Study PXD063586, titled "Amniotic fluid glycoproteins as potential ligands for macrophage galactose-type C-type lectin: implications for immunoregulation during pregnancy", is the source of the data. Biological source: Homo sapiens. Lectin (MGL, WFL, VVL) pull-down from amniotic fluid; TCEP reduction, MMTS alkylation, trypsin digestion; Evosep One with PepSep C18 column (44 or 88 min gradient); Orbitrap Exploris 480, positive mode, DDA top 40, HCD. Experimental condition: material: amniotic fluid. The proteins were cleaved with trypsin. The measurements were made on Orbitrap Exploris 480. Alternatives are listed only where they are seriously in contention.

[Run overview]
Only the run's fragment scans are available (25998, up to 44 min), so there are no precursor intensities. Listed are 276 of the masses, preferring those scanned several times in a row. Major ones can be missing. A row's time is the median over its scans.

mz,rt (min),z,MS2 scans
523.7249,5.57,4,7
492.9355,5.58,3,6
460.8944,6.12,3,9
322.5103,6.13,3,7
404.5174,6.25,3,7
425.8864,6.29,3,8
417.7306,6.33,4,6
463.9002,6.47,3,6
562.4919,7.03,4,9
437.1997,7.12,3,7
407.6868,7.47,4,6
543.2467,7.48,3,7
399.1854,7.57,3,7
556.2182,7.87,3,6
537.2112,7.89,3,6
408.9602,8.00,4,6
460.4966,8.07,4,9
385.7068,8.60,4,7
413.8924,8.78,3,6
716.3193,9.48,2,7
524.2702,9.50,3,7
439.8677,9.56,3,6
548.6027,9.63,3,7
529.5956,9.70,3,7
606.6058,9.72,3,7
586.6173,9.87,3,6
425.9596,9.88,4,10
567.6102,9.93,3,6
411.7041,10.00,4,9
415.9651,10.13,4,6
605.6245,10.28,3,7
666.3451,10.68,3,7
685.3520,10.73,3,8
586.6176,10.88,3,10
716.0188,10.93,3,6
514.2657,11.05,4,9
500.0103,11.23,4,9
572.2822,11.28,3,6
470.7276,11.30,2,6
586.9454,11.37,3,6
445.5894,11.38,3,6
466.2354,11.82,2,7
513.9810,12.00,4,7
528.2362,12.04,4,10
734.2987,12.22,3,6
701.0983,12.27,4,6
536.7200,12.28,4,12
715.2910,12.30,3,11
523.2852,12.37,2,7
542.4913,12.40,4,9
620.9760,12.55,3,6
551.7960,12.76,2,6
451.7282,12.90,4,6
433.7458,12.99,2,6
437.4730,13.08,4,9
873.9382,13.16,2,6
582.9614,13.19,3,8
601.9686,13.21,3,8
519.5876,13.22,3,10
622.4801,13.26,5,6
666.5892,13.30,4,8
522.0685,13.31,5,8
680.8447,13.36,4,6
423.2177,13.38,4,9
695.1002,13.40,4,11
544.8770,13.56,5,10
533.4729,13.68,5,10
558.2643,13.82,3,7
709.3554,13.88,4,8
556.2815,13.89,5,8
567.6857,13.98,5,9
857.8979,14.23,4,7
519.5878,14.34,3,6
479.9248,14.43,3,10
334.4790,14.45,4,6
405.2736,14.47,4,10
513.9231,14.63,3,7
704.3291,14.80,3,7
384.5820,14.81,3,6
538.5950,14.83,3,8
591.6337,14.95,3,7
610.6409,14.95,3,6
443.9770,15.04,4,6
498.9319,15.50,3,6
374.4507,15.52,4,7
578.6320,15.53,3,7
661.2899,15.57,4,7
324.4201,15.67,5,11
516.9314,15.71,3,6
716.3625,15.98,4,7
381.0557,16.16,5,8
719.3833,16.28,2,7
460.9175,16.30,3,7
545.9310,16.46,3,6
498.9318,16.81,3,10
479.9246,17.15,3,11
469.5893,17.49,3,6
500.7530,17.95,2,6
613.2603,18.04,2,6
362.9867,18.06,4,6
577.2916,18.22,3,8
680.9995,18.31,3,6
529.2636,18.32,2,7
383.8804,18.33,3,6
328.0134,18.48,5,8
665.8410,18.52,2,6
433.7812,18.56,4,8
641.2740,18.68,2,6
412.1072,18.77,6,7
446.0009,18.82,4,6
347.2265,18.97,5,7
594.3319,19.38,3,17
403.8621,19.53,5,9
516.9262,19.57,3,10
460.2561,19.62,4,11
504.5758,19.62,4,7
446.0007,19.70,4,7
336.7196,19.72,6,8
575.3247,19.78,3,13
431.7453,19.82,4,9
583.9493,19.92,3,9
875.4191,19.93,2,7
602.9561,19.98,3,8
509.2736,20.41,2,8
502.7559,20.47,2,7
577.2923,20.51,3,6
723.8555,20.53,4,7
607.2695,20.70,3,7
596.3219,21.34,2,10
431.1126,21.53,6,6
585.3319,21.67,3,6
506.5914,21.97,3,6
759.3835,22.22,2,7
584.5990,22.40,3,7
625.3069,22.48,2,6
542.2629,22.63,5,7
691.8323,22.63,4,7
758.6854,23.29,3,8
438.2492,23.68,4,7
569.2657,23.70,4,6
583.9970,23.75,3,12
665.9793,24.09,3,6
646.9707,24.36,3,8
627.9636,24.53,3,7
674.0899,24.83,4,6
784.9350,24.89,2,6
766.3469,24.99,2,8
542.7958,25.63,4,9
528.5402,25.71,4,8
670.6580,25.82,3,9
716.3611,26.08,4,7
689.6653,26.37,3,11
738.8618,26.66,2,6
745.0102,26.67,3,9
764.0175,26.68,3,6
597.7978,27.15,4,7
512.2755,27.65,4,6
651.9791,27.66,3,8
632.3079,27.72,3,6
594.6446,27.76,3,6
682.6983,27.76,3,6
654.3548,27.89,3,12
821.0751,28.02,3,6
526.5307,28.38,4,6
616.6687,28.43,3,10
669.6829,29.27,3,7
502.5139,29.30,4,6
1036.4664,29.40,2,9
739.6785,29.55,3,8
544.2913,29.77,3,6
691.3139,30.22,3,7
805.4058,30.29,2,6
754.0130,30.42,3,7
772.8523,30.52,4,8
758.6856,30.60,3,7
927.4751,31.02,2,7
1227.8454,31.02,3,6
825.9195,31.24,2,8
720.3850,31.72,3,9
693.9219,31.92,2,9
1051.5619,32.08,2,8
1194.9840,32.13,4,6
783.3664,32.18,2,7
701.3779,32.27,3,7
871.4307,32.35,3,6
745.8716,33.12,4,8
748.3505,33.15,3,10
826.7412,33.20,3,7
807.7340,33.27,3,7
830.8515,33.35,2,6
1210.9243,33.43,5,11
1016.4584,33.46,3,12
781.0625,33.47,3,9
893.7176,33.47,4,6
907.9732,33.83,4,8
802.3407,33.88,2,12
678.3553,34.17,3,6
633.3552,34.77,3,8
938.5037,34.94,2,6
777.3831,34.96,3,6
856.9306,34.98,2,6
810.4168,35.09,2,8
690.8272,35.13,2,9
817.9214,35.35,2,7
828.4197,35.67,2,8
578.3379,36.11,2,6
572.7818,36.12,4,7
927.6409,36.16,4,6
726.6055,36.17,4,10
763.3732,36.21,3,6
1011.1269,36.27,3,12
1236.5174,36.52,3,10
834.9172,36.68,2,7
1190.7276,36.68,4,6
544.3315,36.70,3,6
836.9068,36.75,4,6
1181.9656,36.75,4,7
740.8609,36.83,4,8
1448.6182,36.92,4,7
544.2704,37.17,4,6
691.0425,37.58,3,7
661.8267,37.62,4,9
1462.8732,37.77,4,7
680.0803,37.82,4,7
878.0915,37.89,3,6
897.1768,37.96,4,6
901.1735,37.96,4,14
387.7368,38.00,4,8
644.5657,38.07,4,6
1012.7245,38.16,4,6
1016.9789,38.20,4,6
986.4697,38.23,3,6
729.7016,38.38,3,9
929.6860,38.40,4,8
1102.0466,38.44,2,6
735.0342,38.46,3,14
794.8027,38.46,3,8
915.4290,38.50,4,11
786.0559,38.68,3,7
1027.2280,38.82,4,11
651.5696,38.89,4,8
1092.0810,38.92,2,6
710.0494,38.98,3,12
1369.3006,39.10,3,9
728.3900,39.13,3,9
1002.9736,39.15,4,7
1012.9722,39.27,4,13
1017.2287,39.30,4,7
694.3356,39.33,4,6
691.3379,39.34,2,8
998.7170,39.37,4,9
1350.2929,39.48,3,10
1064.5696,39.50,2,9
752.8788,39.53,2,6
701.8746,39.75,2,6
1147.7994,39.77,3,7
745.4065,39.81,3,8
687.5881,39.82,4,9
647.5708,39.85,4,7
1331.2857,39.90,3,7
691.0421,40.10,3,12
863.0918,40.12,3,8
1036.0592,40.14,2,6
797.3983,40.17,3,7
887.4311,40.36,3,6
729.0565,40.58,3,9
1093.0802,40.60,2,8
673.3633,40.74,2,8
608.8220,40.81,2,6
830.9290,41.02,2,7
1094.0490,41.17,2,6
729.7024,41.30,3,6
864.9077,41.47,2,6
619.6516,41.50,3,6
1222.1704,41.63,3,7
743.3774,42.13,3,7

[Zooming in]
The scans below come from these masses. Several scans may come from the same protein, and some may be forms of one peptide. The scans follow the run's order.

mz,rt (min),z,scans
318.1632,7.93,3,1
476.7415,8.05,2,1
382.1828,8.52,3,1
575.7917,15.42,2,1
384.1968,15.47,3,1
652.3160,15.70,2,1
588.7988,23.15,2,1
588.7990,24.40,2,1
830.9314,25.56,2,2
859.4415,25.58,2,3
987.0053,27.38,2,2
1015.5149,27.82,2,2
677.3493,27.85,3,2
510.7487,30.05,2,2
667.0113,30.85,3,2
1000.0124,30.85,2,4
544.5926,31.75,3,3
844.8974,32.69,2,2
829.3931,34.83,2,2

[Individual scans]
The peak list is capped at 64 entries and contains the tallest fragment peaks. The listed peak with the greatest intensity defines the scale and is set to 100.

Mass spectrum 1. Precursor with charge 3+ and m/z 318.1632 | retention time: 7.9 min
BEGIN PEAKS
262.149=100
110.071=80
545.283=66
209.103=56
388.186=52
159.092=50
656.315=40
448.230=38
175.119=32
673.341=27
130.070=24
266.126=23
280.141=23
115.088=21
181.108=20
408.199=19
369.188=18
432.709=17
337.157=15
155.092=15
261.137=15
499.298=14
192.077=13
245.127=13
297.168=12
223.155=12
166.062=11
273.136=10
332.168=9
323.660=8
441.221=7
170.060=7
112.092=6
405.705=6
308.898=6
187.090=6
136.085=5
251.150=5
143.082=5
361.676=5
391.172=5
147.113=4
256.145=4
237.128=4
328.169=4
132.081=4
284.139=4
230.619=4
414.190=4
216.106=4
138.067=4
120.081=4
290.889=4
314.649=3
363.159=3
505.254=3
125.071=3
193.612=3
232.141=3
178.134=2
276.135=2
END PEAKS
Candidate: AAHQPWSR
Probability correct: 99%
From: Bone marrow proteoglycan (PRG2, P13727)
Identified fragments: imm(H) 110.071, a2 115.088, b2-H2O 125.071, b2 143.082, imm(W) 159.092, y1 175.119, internal AH-CO 181.108, internal AH 209.103, y3-NH3^2 216.106, y2-NH3 245.127, internal PW-CO 256.145, y2 262.149, internal HQ 266.126, b3 280.141, internal PW 284.139, y5-H2O^2 328.169, b4-NH3 391.172, y6^2 405.705, b4 408.199, y7-NH3^2 432.709, y7^2 441.221, y3 448.230, b5 505.254, y4 545.283, y5-NH3 656.315, y5 673.341

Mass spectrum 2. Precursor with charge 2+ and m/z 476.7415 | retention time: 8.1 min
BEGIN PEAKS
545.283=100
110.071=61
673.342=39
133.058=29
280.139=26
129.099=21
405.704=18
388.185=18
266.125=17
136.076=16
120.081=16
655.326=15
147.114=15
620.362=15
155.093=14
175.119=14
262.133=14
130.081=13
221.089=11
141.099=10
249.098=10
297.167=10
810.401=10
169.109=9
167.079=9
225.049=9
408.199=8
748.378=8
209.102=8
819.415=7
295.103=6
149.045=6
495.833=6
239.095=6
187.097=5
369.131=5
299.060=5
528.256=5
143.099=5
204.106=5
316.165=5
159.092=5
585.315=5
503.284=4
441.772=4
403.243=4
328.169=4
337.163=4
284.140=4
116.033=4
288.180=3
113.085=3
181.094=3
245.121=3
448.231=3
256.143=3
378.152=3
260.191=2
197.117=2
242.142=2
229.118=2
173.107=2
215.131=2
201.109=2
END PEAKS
Same neutral mass as scan 1, in a different charge state and at about the same time. The peaks in common include that scan's b3, b4, y1, y3, y4, y5 and y6^2.
Candidate: AAHQPWSR
Probability correct: 99%
From: Bone marrow proteoglycan (PRG2, P13727)
Identified fragments: imm(H) 110.071, imm(W) 159.092, y1 175.119, internal AH 209.102, internal PW-CO 256.143, b3-H2O 262.133, internal HQ 266.125, b3 280.139, internal PW 284.140, y5-H2O^2 328.169, b6-H2O^2 337.163, y6^2 405.704, b4 408.199, y3 448.231, y4-NH3 528.256, y4 545.283, y5-H2O 655.326, y5 673.342, y6 810.401

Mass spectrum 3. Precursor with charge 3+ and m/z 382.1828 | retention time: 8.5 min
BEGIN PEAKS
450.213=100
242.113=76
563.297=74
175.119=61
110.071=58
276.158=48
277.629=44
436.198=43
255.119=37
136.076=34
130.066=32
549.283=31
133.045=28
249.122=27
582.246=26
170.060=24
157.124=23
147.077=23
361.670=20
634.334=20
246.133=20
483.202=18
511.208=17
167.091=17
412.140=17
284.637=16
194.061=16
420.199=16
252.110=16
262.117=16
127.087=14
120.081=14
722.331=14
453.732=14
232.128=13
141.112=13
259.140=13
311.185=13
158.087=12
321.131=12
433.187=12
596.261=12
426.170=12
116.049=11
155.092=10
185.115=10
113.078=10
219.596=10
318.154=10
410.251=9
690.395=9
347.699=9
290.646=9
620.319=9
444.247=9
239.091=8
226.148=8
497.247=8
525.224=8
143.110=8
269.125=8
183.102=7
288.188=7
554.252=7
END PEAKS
Candidate: GGHC(+57.02)VALC(+71.04)TR
Probability correct: 75%
Alternative assignments: anything else - 25%
From: Bone marrow proteoglycan (PRG2, P13727), if the peptide is right
Identified fragments: imm(H) 110.071, y1 175.119, b3 252.110, y2-NH3 259.140, b4 412.140, y3-NH3 433.187, y3 450.213, b5 511.208, a6 554.252, y4 563.297, b6 582.246, y5 634.334

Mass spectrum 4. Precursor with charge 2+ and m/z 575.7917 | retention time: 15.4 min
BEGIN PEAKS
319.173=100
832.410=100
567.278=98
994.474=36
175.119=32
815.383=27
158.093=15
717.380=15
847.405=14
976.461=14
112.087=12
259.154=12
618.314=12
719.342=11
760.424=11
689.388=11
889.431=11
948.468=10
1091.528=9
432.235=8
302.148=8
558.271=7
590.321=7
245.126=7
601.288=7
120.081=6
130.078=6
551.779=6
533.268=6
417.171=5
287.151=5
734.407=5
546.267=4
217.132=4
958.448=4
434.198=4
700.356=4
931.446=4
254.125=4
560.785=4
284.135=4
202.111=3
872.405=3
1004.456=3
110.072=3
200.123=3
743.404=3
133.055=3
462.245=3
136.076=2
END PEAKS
Candidate: RFQWVDGSR
Probability correct: 99%
From: Bone marrow proteoglycan (PRG2, P13727)
Identified fragments: imm(R-NH3) 112.087, imm(F) 120.081, y1-NH3 158.093, y1 175.119, y2-NH3 245.126, b2-NH3 287.151, y3-NH3 302.148, y3 319.173, y4-NH3 417.171, b3 432.235, y4 434.198, y5 533.268, parent-NH3^2 567.278, a4 590.321, b4-NH3 601.288, b4 618.314, a5 689.388, b5-NH3 700.356, b5 717.380, y6 719.342, b6-NH3 815.383, b6 832.410, y7 847.405, b7-NH3 872.405, b7 889.431, a8 948.468, b8-H2O 958.448, b8 976.461, y8 994.474

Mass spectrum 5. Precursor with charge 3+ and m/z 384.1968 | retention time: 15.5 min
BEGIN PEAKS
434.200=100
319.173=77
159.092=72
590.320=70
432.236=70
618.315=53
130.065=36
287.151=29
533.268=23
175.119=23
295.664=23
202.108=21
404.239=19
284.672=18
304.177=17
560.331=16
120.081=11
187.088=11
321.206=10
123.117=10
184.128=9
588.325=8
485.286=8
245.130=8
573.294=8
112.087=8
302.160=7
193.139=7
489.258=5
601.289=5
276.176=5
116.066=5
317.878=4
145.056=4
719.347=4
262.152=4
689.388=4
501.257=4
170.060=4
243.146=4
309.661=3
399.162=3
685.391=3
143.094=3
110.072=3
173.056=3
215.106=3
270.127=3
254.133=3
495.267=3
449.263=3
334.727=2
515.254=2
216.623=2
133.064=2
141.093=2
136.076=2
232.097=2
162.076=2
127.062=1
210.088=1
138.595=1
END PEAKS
Same neutral mass as scan 4, in a different charge state and at about the same time. Recurring here: that scan's b3, b4, y1, y3, y4, y5 and y6.
Candidate: RFQWVDGSR
Probability correct: 99%
From: Bone marrow proteoglycan (PRG2, P13727)
Identified fragments: imm(R-NH3) 112.087, imm(F) 120.081, imm(W) 159.092, internal DG 173.056, y1 175.119, b3^2 216.623, y2 262.152, b2-NH3 287.151, b2 304.177, b4^2 309.661, y3 319.173, a3 404.239, b3 432.236, y4 434.200, y5-H2O 515.254, y5 533.268, a4 590.320, b4-NH3 601.289, b4 618.315, y6 719.347

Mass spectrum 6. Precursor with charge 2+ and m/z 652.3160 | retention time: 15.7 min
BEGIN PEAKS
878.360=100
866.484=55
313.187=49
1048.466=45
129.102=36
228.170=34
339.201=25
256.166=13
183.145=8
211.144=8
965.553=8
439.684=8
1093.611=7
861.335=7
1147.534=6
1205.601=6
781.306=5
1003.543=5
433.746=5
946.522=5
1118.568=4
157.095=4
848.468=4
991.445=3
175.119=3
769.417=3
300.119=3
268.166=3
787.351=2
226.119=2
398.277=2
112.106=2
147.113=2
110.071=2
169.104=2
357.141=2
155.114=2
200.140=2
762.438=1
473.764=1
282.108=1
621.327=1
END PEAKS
Candidate: (+57.02)-VVGIPGC(+57.02)QTC(+57.02)R
Probability correct: 85%
Alternative assignments: anything else - 15%
From: Bone marrow proteoglycan (PRG2, P13727)
Identified fragments: a1 129.102, b1 157.095, y1 175.119, internal IP 211.144, a2 228.170, b2 256.166, internal GIP 268.166, b3 313.187, y7^2 439.684, y6 781.306, y7-NH3 861.335, y7 878.360, y8 991.445, y9 1048.466, y10 1147.534

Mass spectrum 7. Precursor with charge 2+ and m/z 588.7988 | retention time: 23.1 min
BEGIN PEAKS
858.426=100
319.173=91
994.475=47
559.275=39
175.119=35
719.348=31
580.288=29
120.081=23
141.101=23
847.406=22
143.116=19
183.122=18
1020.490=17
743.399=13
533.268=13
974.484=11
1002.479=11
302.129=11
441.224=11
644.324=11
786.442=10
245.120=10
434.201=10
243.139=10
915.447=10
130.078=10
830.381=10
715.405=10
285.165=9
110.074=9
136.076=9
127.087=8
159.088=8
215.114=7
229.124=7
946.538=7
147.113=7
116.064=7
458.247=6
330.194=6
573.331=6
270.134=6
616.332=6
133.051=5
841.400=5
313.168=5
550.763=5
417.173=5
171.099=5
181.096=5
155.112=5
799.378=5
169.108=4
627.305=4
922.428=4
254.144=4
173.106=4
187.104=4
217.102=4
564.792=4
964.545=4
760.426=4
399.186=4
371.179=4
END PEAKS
Against scan 4, this peptide measures about 26.01 Da heavier. Recurring here: that scan's y1, y3, y4, y5, y6, y7 and y8. Shifted by that mass: scan 4's b3 to 458.247, b4 to 644.324, b5 to 743.399, b6 to 858.426, b7 to 915.447.
Candidate: (+26.02)-RFQWVDGSR
Probability correct: 90%
From: Bone marrow proteoglycan (PRG2, P13727)
Identified fragments: imm(F) 120.081, y1 175.119, b1 183.122, b2-NH3 313.168, y3 319.173, b2 330.194, y4-NH3 417.173, y4 434.201, b3-NH3 441.224, b3 458.247, y5 533.268, parent-NH3^2 580.288, a4 616.332, b4-NH3 627.305, b4 644.324, a5 715.405, y6 719.348, b5 743.399, y7-NH3 830.381, b6-NH3 841.400, y7 847.406, b6 858.426, b7 915.447, a8 974.484, y8 994.475, b8 1002.479

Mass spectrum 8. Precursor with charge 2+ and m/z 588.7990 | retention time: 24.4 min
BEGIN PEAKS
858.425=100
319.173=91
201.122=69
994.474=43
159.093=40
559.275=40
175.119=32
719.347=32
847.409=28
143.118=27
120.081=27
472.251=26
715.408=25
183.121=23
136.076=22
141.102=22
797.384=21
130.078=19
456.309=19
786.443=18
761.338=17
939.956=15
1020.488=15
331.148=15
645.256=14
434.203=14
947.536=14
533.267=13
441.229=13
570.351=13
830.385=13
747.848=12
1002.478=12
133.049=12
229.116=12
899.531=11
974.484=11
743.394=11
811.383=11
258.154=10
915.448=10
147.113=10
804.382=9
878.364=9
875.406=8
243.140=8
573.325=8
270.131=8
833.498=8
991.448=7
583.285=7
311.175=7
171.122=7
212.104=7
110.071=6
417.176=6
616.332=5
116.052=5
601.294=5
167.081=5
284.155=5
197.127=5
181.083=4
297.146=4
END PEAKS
Same precursor as scan 7. The peaks in common include that scan's b8, y1, y3, y4, y5, y6, y7 and y8.
Candidate: (+26.02)-RFQWVDGSR
Probability correct: 85%
Alternative assignments: anything else - 15%
From: Bone marrow proteoglycan (PRG2, P13727)
Identified fragments: imm(F) 120.081, imm(W) 159.093, y1 175.119, y3 319.173, y4-NH3 417.176, y4 434.203, b3-NH3 441.229, y5 533.267, a5 715.408, y6 719.347, b5 743.394, y7-NH3 830.385, y7 847.409, b6 858.425, b7 915.448, a8 974.484, y8 994.474, b8 1002.478

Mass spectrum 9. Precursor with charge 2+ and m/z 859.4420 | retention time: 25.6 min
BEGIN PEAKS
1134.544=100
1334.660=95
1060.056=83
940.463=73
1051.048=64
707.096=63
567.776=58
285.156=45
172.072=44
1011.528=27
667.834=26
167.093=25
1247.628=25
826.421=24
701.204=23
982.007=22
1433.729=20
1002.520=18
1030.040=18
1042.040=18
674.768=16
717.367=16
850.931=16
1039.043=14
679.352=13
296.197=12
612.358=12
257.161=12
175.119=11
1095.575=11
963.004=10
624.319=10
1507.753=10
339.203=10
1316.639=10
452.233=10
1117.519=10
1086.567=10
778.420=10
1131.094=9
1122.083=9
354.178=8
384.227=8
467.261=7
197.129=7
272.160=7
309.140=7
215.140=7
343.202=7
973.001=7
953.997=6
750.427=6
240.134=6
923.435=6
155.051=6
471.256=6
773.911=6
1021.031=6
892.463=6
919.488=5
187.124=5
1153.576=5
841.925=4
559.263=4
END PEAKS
Candidate: GNLVSIH(+57.02)NFNINYR
Probability correct: 90%
From: Bone marrow proteoglycan (PRG2, P13727)
Identified fragments: b2 172.072, y1 175.119, a3 257.161, b3 285.156, b4 384.227, b5 471.256, y8-NH3^2 559.263, y8^2 567.776, y9^2 624.319, y10^2 667.834, y5 679.352, y11^2 717.367, a7 750.427, y12^2 773.911, b7 778.420, y6 826.421, parent-NH3^2 850.931, b8 892.463, y7-NH3 923.435, y7 940.463, y8-NH3 1117.519, y8 1134.544, b10 1153.576, y9 1247.628, y10-H2O 1316.639, y10 1334.660, y11 1433.729

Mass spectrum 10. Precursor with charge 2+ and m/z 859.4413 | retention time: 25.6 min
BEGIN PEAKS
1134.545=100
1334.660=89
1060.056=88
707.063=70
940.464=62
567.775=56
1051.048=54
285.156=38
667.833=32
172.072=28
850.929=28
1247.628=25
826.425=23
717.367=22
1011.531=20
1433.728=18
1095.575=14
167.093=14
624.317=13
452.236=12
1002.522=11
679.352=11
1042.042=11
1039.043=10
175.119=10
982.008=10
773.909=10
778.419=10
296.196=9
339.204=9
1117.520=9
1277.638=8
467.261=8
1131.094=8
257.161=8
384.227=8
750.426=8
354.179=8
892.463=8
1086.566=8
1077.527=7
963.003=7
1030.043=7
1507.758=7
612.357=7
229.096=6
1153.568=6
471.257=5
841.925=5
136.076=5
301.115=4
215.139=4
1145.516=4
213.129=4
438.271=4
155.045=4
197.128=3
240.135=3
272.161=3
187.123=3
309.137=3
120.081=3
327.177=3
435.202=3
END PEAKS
The same precursor as scan 9 and at about the same time. The peaks in common include that scan's y8^2, y9, y9^2, y10, y10^2, y11, y11^2 and y12^2.
Candidate: GNLVSIH(+57.02)NFNINYR
Probability correct: 90%
From: Bone marrow proteoglycan (PRG2, P13727)
Identified fragments: imm(F) 120.081, imm(Y) 136.076, b2-NH3 155.045, b2 172.072, y1 175.119, a3 257.161, b3 285.156, b4 384.227, y3-NH3 435.202, b5 471.257, y8^2 567.775, y9^2 624.317, y10^2 667.833, y5 679.352, y11^2 717.367, a7 750.426, y12^2 773.909, b7 778.419, y6 826.425, parent-NH3^2 850.929, b8 892.463, y7 940.464, y8-NH3 1117.520, y8 1134.545, b10 1153.568, y9 1247.628, y10 1334.660, y11 1433.728

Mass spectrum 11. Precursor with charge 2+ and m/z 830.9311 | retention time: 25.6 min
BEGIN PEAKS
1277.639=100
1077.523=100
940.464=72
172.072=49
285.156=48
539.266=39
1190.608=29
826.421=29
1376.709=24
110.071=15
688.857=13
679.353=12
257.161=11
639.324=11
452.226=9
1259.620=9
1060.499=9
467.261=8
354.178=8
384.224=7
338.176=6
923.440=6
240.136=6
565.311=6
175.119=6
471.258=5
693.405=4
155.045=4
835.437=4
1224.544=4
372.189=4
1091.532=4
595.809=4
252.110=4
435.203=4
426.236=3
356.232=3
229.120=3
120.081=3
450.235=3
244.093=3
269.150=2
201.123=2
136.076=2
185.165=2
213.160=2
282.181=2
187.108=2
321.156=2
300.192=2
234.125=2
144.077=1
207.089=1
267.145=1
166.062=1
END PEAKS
Relative to scan 10, this peptide measures about 57.02 Da lighter. Recurring here: that scan's b2, b3, b4, b5, y1, y5, y6 and y7. Shifted by that mass, divided by the ion's charge: that scan's b8 to 835.437, y8 to 1077.523, y8^2 to 539.266, y9 to 1190.608, y9^2 to 595.809.
Candidate: GNLVSIHNFNINYR
Probability correct: 99%
From: Bone marrow proteoglycan (PRG2, P13727)
Identified fragments: imm(H) 110.071, imm(F) 120.081, imm(Y) 136.076, a2 144.077, b2-NH3 155.045, b2 172.072, y1 175.119, internal LV-CO 185.165, internal VS 187.108, internal SI 201.123, internal LV 213.160, internal HN 252.110, a3 257.161, b3-H2O 267.145, internal LVS-H2O 282.181, b3 285.156, internal LVS 300.192, y2-NH3 321.156, a4 356.232, b4 384.224, y3-NH3 435.203, y3 452.226, b5 471.258, y8^2 539.266, y4 565.311, y9^2 595.809, y10^2 639.324, y5 679.353, y11^2 688.857, y6 826.421, b8 835.437, y7-NH3 923.440, y7 940.464, y8-NH3 1060.499, y8 1077.523, y9 1190.608, y10-H2O 1259.620, y10 1277.639, y11 1376.709

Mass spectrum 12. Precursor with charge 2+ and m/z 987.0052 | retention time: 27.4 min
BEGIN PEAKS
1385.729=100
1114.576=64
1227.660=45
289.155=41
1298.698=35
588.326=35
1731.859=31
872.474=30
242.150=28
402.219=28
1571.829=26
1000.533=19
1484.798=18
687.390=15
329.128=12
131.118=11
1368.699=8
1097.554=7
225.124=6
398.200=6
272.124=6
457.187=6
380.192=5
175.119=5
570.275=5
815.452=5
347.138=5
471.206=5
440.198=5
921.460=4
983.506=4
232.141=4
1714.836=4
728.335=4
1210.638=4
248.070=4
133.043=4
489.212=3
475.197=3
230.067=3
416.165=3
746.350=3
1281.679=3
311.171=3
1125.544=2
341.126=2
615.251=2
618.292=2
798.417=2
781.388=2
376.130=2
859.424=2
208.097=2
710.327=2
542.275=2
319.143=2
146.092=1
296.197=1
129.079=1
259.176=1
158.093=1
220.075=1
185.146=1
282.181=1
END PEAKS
Candidate: IQC(+57.02)SVSALNQGQVWIGGR
Probability correct: 99%
From: Bone marrow proteoglycan (PRG2, P13727)
Identified fragments: imm(C(cam)) 133.043, y1-NH3 158.093, y1 175.119, internal C(+57.02)S-CO 220.075, b2-NH3 225.124, y2 232.141, b2 242.150, internal C(+57.02)S 248.070, internal C(+57.02)SV-H2O 329.128, internal C(+57.02)SV 347.138, internal QC(+57.02)S 376.130, b4-H2O 471.206, internal QC(+57.02)SV 475.197, b4 489.212, b5-H2O 570.275, y5 588.326, y6 687.390, b7-H2O 728.335, b7 746.350, y7 815.452, y8 872.474, y17-H2O^2 921.460, y9-NH3 983.506, y9 1000.533, y10-NH3 1097.554, y10 1114.576, y11-NH3 1210.638, y11 1227.660, y12-NH3 1281.679, y12 1298.698, y13-NH3 1368.699, y13 1385.729, y14 1484.798, y15 1571.829, y16-NH3 1714.836, y16 1731.859

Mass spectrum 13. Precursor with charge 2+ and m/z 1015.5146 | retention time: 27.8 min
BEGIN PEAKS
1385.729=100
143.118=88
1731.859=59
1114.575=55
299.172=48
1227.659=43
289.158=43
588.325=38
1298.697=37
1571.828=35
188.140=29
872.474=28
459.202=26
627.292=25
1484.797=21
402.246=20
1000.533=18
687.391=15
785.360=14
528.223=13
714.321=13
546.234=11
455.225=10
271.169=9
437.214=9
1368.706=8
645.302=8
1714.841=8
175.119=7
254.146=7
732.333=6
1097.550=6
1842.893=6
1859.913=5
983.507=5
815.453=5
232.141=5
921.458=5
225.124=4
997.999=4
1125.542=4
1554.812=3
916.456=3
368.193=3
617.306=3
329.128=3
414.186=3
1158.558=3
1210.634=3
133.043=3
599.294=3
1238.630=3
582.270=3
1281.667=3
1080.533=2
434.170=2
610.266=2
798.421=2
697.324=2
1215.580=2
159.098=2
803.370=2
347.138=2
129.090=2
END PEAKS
Against scan 12, the neutral mass is about 57.02 Da heavier. Recurring here: scan 12's y9, y10, y11, y12, y13, y14, y15 and y16. Moved by the same mass: that scan's b2 to 299.172, b4 to 546.234, b7 to 803.370.
Candidate: (+57.02)-IQC(+57.02)SVSALNQGQVWIGGR
Probability correct: 80%
Alternative assignments: anything else - 20%
From: Bone marrow proteoglycan (PRG2, P13727), if the peptide is right
Identified fragments: imm(C(cam)) 133.043, a1 143.118, y1 175.119, y2 232.141, b2 299.172, internal C(+57.02)SV-H2O 329.128, internal C(+57.02)SV 347.138, y4 402.246, internal C(+57.02)SVS 434.170, b3 459.202, b4-H2O 528.223, b4 546.234, y5 588.325, a5 617.306, b5-H2O 627.292, b5 645.302, y6 687.391, b6-H2O 714.321, b6 732.333, b7-H2O 785.360, y7-NH3 798.421, b7 803.370, y7 815.453, y8 872.474, b8 916.456, y17-H2O^2 921.458, y9-NH3 983.507, y9 1000.533, y10-NH3 1097.550, y10 1114.575, b10 1158.558, y11-NH3 1210.634, b11 1215.580, y11 1227.659, y12-NH3 1281.667, y12 1298.697, y13-NH3 1368.706, y13 1385.729, y14 1484.797, y15-NH3 1554.812, y15 1571.828, y16-NH3 1714.841, y16 1731.859, y17-NH3 1842.893, y17 1859.913

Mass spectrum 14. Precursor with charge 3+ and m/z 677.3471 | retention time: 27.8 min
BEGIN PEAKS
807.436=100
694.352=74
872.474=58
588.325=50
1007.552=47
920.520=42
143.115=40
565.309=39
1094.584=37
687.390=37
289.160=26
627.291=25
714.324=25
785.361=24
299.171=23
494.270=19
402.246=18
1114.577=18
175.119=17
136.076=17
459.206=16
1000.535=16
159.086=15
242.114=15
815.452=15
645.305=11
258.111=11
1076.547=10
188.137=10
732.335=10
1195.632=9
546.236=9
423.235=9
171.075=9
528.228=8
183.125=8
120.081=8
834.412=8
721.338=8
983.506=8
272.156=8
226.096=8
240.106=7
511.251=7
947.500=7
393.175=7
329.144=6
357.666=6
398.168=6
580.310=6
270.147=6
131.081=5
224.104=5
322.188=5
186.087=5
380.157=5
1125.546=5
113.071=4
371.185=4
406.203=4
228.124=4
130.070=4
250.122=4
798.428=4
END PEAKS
Relative to scan 12, the neutral mass is about 57.02 Da heavier. Shared peaks include scan 12's y1, y5, y6, y7, y8, y9 and y10. Moved by the same mass: scan 12's b2 to 299.171, b4 to 546.236, y2 to 289.160 (y3 here).
Candidate: (+57.02)-IQC(+57.02)SVSALNQGQVWIGGR
Probability correct: 70%
Alternative assignments: anything else - 30%
From: Bone marrow proteoglycan (PRG2, P13727), if the peptide is right
Identified fragments: a1 143.115, y1 175.119, internal QG 186.087, y3 289.160, b2 299.171, y4 402.246, b3 459.206, b4-H2O 528.228, b4 546.236, y5 588.325, b5-H2O 627.291, b5 645.305, y6 687.390, b6-H2O 714.324, b6 732.335, b7-H2O 785.361, y7-NH3 798.428, y7 815.452, y8 872.474, y9-NH3 983.506, y9 1000.535, y10 1114.577

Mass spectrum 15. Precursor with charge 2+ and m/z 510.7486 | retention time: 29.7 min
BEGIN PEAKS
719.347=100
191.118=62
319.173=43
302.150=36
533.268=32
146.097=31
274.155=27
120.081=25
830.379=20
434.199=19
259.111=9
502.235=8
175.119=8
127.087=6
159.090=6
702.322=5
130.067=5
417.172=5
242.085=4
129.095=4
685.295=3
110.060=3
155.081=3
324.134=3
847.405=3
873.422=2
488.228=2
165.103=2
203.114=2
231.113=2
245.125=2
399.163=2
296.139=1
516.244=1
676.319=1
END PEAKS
Compared with scan 7, the neutral mass is about 156.10 Da lighter. Shared peaks include that scan's y1, y3, y4, y5, y6 and y7. Shifted by that mass: scan 7's b3 to 302.150 (b2 here), b4 to 488.228 (b3 here), b6 to 702.322 (b5 here).
Candidate: (+26.02)-FQWVDGSR
Probability correct: 90%
From: Bone marrow proteoglycan (PRG2, P13727)
Identified fragments: imm(F) 120.081, a1 146.097, imm(W) 159.090, y1 175.119, y2-NH3 245.125, a2 274.155, b2 302.150, y3 319.173, y4-NH3 417.172, y4 434.199, b3 488.228, parent-NH3^2 502.235, y5-NH3 516.244, y5 533.268, b5-NH3 685.295, b5 702.322, y6 719.347, y7-NH3 830.379, y7 847.405

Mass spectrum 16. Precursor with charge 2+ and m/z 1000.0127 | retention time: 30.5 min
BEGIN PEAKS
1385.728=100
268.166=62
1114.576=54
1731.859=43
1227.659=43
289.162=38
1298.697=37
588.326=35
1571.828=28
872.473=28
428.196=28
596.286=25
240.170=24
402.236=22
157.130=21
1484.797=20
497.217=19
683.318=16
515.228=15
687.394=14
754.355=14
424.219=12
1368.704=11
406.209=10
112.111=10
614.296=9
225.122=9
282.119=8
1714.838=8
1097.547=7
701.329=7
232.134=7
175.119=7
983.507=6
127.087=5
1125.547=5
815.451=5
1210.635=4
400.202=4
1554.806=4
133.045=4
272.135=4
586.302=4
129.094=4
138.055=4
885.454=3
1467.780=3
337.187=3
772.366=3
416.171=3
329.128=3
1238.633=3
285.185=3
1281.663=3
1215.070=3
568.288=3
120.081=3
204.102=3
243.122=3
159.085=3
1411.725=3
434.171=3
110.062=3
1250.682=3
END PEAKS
Relative to scan 12, this peptide measures about 26.02 Da heavier. Shared peaks include that scan's y8, y10, y11, y12, y13, y14, y15 and y16. Shifted by that mass: scan 12's b2 to 268.166, b4 to 515.228, b7 to 772.366.
Candidate: (+26.02)-IQC(+57.02)SVSALNQGQVWIGGR
Probability correct: 80%
Alternative assignments: anything else - 20%
From: Bone marrow proteoglycan (PRG2, P13727), if the peptide is right
Identified fragments: a1 112.111, imm(C(cam)) 133.045, y1 175.119, a2 240.170, b2 268.166, y3-NH3 272.135, y3 289.162, a3 400.202, b3 428.196, internal C(+57.02)SVS 434.171, b4-H2O 497.217, b4 515.228, a5 586.302, y5 588.326, b5-H2O 596.286, b5 614.296, b6-H2O 683.318, y6 687.394, b6 701.329, b7-H2O 754.355, b7 772.366, y7 815.451, y8 872.473, b8 885.454, y9-NH3 983.507, y10-NH3 1097.547, y10 1114.576, y11-NH3 1210.635, y11 1227.659, y12-NH3 1281.663, y12 1298.697, y13-NH3 1368.704, y13 1385.728, y14-NH3 1467.780, y14 1484.797, y15-NH3 1554.806, y15 1571.828, y16-NH3 1714.838, y16 1731.859

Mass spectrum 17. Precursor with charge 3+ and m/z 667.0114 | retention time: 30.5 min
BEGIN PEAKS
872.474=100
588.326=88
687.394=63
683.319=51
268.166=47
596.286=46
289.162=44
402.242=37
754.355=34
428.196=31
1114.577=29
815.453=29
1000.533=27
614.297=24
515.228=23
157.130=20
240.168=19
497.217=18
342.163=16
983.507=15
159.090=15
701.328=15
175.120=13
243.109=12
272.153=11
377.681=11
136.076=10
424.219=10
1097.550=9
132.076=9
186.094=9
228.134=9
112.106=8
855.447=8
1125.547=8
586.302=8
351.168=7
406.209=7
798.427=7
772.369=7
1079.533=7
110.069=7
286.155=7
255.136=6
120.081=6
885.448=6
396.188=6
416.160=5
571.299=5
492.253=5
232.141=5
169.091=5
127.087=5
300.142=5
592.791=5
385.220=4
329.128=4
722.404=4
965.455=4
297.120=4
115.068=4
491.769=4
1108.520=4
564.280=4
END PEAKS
Compared with scan 12, this peptide measures about 26.02 Da heavier. Recurring here: scan 12's y1, y2, y5, y6, y7, y8, y9 and y10. Shifted by that mass: scan 12's b2 to 268.166, b4 to 515.228, b7 to 772.369.
Candidate: (+26.02)-IQC(+57.02)SVSALNQGQVWIGGR
Probability correct: 90%
From: Bone marrow proteoglycan (PRG2, P13727)
Identified fragments: imm(W) 159.090, y1 175.120, internal LN 228.134, y2 232.141, a2 240.168, internal NQ 243.109, b2 268.166, y5-NH3^2 286.155, y3 289.162, y4-NH3 385.220, y4 402.242, b3 428.196, y9-NH3^2 492.253, b4-H2O 497.217, b4 515.228, y5-NH3 571.299, a5 586.302, y5 588.326, b5-H2O 596.286, b5 614.297, b6-H2O 683.319, y6 687.394, b6 701.328, b7-H2O 754.355, b7 772.369, y7-NH3 798.427, y7 815.453, y8-NH3 855.447, y8 872.474, b8 885.448, y9-NH3 983.507, y9 1000.533, y10-NH3 1097.550, y10 1114.577

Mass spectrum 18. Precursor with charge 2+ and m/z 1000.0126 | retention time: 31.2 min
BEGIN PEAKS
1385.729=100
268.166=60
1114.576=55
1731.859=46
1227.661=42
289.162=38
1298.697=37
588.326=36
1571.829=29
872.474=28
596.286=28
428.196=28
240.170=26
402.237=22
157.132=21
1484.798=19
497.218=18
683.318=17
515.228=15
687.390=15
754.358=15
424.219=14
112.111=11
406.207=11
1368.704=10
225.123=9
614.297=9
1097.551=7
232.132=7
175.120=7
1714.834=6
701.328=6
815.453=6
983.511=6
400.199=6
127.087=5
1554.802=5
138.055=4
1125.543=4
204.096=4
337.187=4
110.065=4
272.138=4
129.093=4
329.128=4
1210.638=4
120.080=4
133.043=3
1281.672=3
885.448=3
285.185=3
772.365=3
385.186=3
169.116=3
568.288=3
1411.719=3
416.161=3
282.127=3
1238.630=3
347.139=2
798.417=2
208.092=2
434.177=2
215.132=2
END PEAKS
Same neutral mass as scan 17, at another charge. Recurring here: that scan's b8, y1, y3, y5, y6, y7, y8 and y10.
Candidate: (+26.02)-IQC(+57.02)SVSALNQGQVWIGGR
Probability correct: 80%
Alternative assignments: anything else - 20%
From: Bone marrow proteoglycan (PRG2, P13727), if the peptide is right
Identified fragments: a1 112.111, imm(C(cam)) 133.043, y1 175.120, a2 240.170, b2 268.166, y3-NH3 272.138, y3 289.162, internal C(+57.02)SV-H2O 329.128, internal C(+57.02)SV 347.139, a3 400.199, b3 428.196, b4-H2O 497.218, b4 515.228, y5 588.326, b5-H2O 596.286, b5 614.297, b6-H2O 683.318, y6 687.390, b6 701.328, b7-H2O 754.358, b7 772.365, y7 815.453, y8 872.474, b8 885.448, y9-NH3 983.511, y10-NH3 1097.551, y10 1114.576, y11-NH3 1210.638, y11 1227.661, y12-NH3 1281.672, y12 1298.697, y13-NH3 1368.704, y13 1385.729, y14 1484.798, y15-NH3 1554.802, y15 1571.829, y16-NH3 1714.834, y16 1731.859

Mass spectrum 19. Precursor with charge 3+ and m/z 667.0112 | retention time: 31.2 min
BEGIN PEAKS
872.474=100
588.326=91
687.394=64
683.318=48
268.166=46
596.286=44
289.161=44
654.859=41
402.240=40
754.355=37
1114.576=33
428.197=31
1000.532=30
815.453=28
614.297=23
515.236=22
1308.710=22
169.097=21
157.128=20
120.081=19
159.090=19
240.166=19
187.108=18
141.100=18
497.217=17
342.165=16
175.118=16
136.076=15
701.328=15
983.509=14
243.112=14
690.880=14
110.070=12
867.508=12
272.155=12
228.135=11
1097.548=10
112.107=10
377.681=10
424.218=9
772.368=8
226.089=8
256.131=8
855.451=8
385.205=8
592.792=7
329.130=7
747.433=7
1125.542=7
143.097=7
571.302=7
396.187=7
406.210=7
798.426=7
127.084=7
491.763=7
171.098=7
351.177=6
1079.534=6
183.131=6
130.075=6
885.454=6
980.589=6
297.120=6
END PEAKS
Same precursor as scan 17. Shared peaks include scan 17's y1, y3, y5, y6, y7, y8, y9 and y10.
Candidate: (+26.02)-IQC(+57.02)SVSALNQGQVWIGGR
Probability correct: 90%
From: Bone marrow proteoglycan (PRG2, P13727)
Identified fragments: imm(W) 159.090, internal SV-H2O 169.097, y1 175.118, internal SV 187.108, internal LN 228.135, b2 268.166, y3 289.161, b3 428.197, b4-H2O 497.217, y5-NH3 571.302, y5 588.326, b5-H2O 596.286, b5 614.297, b6-H2O 683.318, y6 687.394, b6 701.328, b7-H2O 754.355, b7 772.368, y7-NH3 798.426, y7 815.453, y8-NH3 855.451, y8 872.474, b8 885.454, y9-NH3 983.509, y9 1000.532, y10-NH3 1097.548, y10 1114.576

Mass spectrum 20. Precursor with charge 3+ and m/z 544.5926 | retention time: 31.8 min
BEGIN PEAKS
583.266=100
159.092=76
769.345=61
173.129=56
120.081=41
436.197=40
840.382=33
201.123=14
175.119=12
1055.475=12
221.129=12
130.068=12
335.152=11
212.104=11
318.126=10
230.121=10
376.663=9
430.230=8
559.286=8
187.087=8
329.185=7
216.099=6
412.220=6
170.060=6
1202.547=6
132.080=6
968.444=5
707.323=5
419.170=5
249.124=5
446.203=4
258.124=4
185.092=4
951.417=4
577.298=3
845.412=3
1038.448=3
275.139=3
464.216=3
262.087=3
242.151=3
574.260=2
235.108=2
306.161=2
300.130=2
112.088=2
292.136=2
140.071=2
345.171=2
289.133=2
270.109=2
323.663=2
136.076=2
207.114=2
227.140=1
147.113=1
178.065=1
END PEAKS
Candidate: SLQTFSQAWFTC(+57.02)R
Probability correct: 99%
From: Bone marrow proteoglycan (PRG2, P13727)
Identified fragments: imm(R-NH3) 112.088, imm(F) 120.081, imm(W) 159.092, a2 173.129, y1 175.119, b2 201.123, internal FS-CO 207.114, internal SQ 216.099, internal TF-CO 221.129, internal FS 235.108, internal LQ 242.151, internal TF 249.124, internal AW 258.124, internal TC(+57.02) 262.087, y4^2 292.136, y2-NH3 318.126, b3 329.185, y2 335.152, y5-NH3^2 376.663, b4-H2O 412.220, y3-NH3 419.170, b4 430.230, y3 436.197, internal QTFS 464.216, b5-H2O 559.286, b5 577.298, y4 583.266, y11-H2O^2 707.323, y5 769.345, y6 840.382, b8-H2O 845.412, y7-NH3 951.417, y7 968.444, y8-NH3 1038.448, y8 1055.475, y9 1202.547

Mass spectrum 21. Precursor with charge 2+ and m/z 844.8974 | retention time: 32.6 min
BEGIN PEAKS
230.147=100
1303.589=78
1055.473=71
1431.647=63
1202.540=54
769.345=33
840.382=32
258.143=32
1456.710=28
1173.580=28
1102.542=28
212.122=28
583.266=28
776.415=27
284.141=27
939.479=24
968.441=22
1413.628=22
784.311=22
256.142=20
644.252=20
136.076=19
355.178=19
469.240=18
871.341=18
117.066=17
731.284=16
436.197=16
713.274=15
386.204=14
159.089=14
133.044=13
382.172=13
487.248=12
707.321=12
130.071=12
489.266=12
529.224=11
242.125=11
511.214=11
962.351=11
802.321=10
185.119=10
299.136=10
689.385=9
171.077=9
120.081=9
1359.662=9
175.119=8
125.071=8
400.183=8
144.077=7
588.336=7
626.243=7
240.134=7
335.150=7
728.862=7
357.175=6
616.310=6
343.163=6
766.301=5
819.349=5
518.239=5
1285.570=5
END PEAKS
Compared with scan 20, this peptide measures about 57.02 Da heavier. Recurring here: that scan's y2, y3, y4, y5, y6, y7, y8 and y9. Moved by the same mass: that scan's b2 to 258.143, b3 to 386.204, b4 to 487.248.
Candidate: (+57.02)-SLQTFSQAWFTC(+57.02)R
Probability correct: 70%
Alternative assignments: anything else - 30%
From: Bone marrow proteoglycan (PRG2, P13727), if the peptide is right
Identified fragments: a1 117.066, imm(F) 120.081, imm(C(cam)) 133.044, y1 175.119, a2 230.147, b2-H2O 240.134, b2 258.143, y2 335.150, b3 386.204, y3 436.197, b4-H2O 469.240, b4 487.248, y4 583.266, b5-H2O 616.310, y11-H2O^2 707.321, y5 769.345, y6 840.382, y7 968.441, y8 1055.473, y9 1202.540, y10-H2O 1285.570, y10 1303.589, y11-H2O 1413.628, y11 1431.647

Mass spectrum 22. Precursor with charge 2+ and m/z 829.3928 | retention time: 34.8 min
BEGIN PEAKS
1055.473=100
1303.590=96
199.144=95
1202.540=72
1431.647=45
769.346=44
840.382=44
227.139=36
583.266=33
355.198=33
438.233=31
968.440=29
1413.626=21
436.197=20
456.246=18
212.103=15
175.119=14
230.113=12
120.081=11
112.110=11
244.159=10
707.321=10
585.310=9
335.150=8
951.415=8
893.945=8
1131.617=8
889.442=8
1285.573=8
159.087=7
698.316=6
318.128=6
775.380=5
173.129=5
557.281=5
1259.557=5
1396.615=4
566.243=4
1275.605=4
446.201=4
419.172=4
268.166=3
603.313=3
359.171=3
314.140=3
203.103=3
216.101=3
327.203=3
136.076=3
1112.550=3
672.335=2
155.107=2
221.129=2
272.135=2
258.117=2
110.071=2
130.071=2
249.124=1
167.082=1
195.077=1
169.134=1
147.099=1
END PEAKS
Relative to scan 20, the neutral mass is about 26.02 Da heavier. The peaks in common include that scan's y2, y3, y4, y5, y6, y7, y8 and y9. Moved by the same mass: scan 20's b2 to 227.139, b3 to 355.198, b4 to 456.246, b5 to 603.313.
Candidate: (+26.02)-SLQTFSQAWFTC(+57.02)R
Probability correct: 75%
Alternative assignments: anything else - 25%
From: Bone marrow proteoglycan (PRG2, P13727), if the peptide is right
Identified fragments: imm(F) 120.081, y1 175.119, a2 199.144, internal QT-H2O 212.103, internal TF-CO 221.129, b2 227.139, internal QT 230.113, internal TF 249.124, a3 327.203, y2 335.150, b3 355.198, y3-NH3 419.172, y3 436.197, b4-H2O 438.233, b4 456.246, y4-NH3 566.243, y4 583.266, b5 603.313, b6-H2O 672.335, y11-H2O^2 707.321, y5 769.346, y6 840.382, b8 889.442, y7-NH3 951.415, y7 968.440, y8 1055.473, y9 1202.540, y10-H2O 1285.573, y10 1303.590, y11-H2O 1413.626, y11 1431.647

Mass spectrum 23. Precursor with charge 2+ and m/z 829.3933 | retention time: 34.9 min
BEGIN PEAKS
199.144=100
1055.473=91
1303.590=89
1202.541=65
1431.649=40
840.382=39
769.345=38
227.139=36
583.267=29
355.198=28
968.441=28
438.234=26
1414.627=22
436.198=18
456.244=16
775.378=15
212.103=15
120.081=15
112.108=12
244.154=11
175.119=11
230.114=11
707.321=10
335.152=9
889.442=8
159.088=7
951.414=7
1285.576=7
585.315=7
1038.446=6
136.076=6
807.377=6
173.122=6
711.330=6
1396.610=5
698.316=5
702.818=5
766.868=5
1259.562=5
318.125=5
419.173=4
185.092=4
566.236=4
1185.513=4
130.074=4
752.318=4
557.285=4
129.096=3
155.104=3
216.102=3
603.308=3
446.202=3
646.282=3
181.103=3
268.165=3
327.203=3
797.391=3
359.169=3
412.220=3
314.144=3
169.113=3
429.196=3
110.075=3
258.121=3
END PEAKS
Against scan 20, the neutral mass is about 26.02 Da heavier. Recurring here: scan 20's y2, y3, y4, y5, y6, y7, y8 and y9. Moved by the same mass: that scan's b2 to 227.139, b3 to 355.198, b4 to 456.244, b5 to 603.308.
Candidate: (+26.02)-SLQTFSQAWFTC(+57.02)R
Probability correct: 80%
Alternative assignments: anything else - 20%
From: Bone marrow proteoglycan (PRG2, P13727), if the peptide is right
Identified fragments: imm(F) 120.081, y1 175.119, a2 199.144, internal QT-H2O 212.103, b2 227.139, internal QT 230.114, y2-NH3 318.125, a3 327.203, y2 335.152, b3 355.198, y3-NH3 419.173, y3 436.198, b4-H2O 438.234, b4 456.244, y4-NH3 566.236, y4 583.267, b5 603.308, y11-H2O^2 707.321, y5-NH3 752.318, y5 769.345, y6 840.382, b8 889.442, y7-NH3 951.414, y7 968.441, y8-NH3 1038.446, y8 1055.473, y9-NH3 1185.513, y9 1202.541, y10-H2O 1285.576, y10 1303.590, y11-NH3 1414.627, y11 1431.649

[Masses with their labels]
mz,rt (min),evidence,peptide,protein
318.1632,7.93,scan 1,AAHQPWSR,PRG2
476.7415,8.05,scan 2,AAHQPWSR,PRG2
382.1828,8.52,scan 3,GGHC(+57.02)VALC(+71.04)TR (uncertain),"PRG2, if the peptide is right"
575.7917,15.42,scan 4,RFQWVDGSR,PRG2
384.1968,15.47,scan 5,RFQWVDGSR,PRG2
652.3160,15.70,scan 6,(+57.02)-VVGIPGC(+57.02)QTC(+57.02)R,PRG2
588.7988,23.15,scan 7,(+26.02)-RFQWVDGSR,PRG2
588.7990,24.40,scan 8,(+26.02)-RFQWVDGSR,PRG2
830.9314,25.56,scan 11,GNLVSIHNFNINYR,PRG2
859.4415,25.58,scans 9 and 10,GNLVSIH(+57.02)NFNINYR,PRG2
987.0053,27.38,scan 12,IQC(+57.02)SVSALNQGQVWIGGR,PRG2
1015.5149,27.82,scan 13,(+57.02)-IQC(+57.02)SVSALNQGQVWIGGR (uncertain),"PRG2, if the peptide is right"
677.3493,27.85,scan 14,(+57.02)-IQC(+57.02)SVSALNQGQVWIGGR (uncertain),"PRG2, if the peptide is right"
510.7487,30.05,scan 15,(+26.02)-FQWVDGSR,PRG2
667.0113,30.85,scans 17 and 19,(+26.02)-IQC(+57.02)SVSALNQGQVWIGGR,PRG2
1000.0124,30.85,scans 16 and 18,(+26.02)-IQC(+57.02)SVSALNQGQVWIGGR (uncertain),"PRG2, if the peptide is right"
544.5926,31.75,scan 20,SLQTFSQAWFTC(+57.02)R,PRG2
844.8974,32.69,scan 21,(+57.02)-SLQTFSQAWFTC(+57.02)R (uncertain),"PRG2, if the peptide is right"
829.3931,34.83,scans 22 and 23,(+26.02)-SLQTFSQAWFTC(+57.02)R (uncertain),"PRG2, if the peptide is right"

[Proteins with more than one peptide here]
- Scans 1, 2, 4, 5, 6, 7, 8, 9, 10, 11, 12, 15, 17, 19 and 20: 7 peptides of Bone marrow proteoglycan (PRG2, P13727). These scans cover residues 98-108, 114-126, 131-162, 171-179 and 186-193 of its 222 residues. Scans 3, 13, 14, 16, 18, 21, 22 and 23 may belong here too.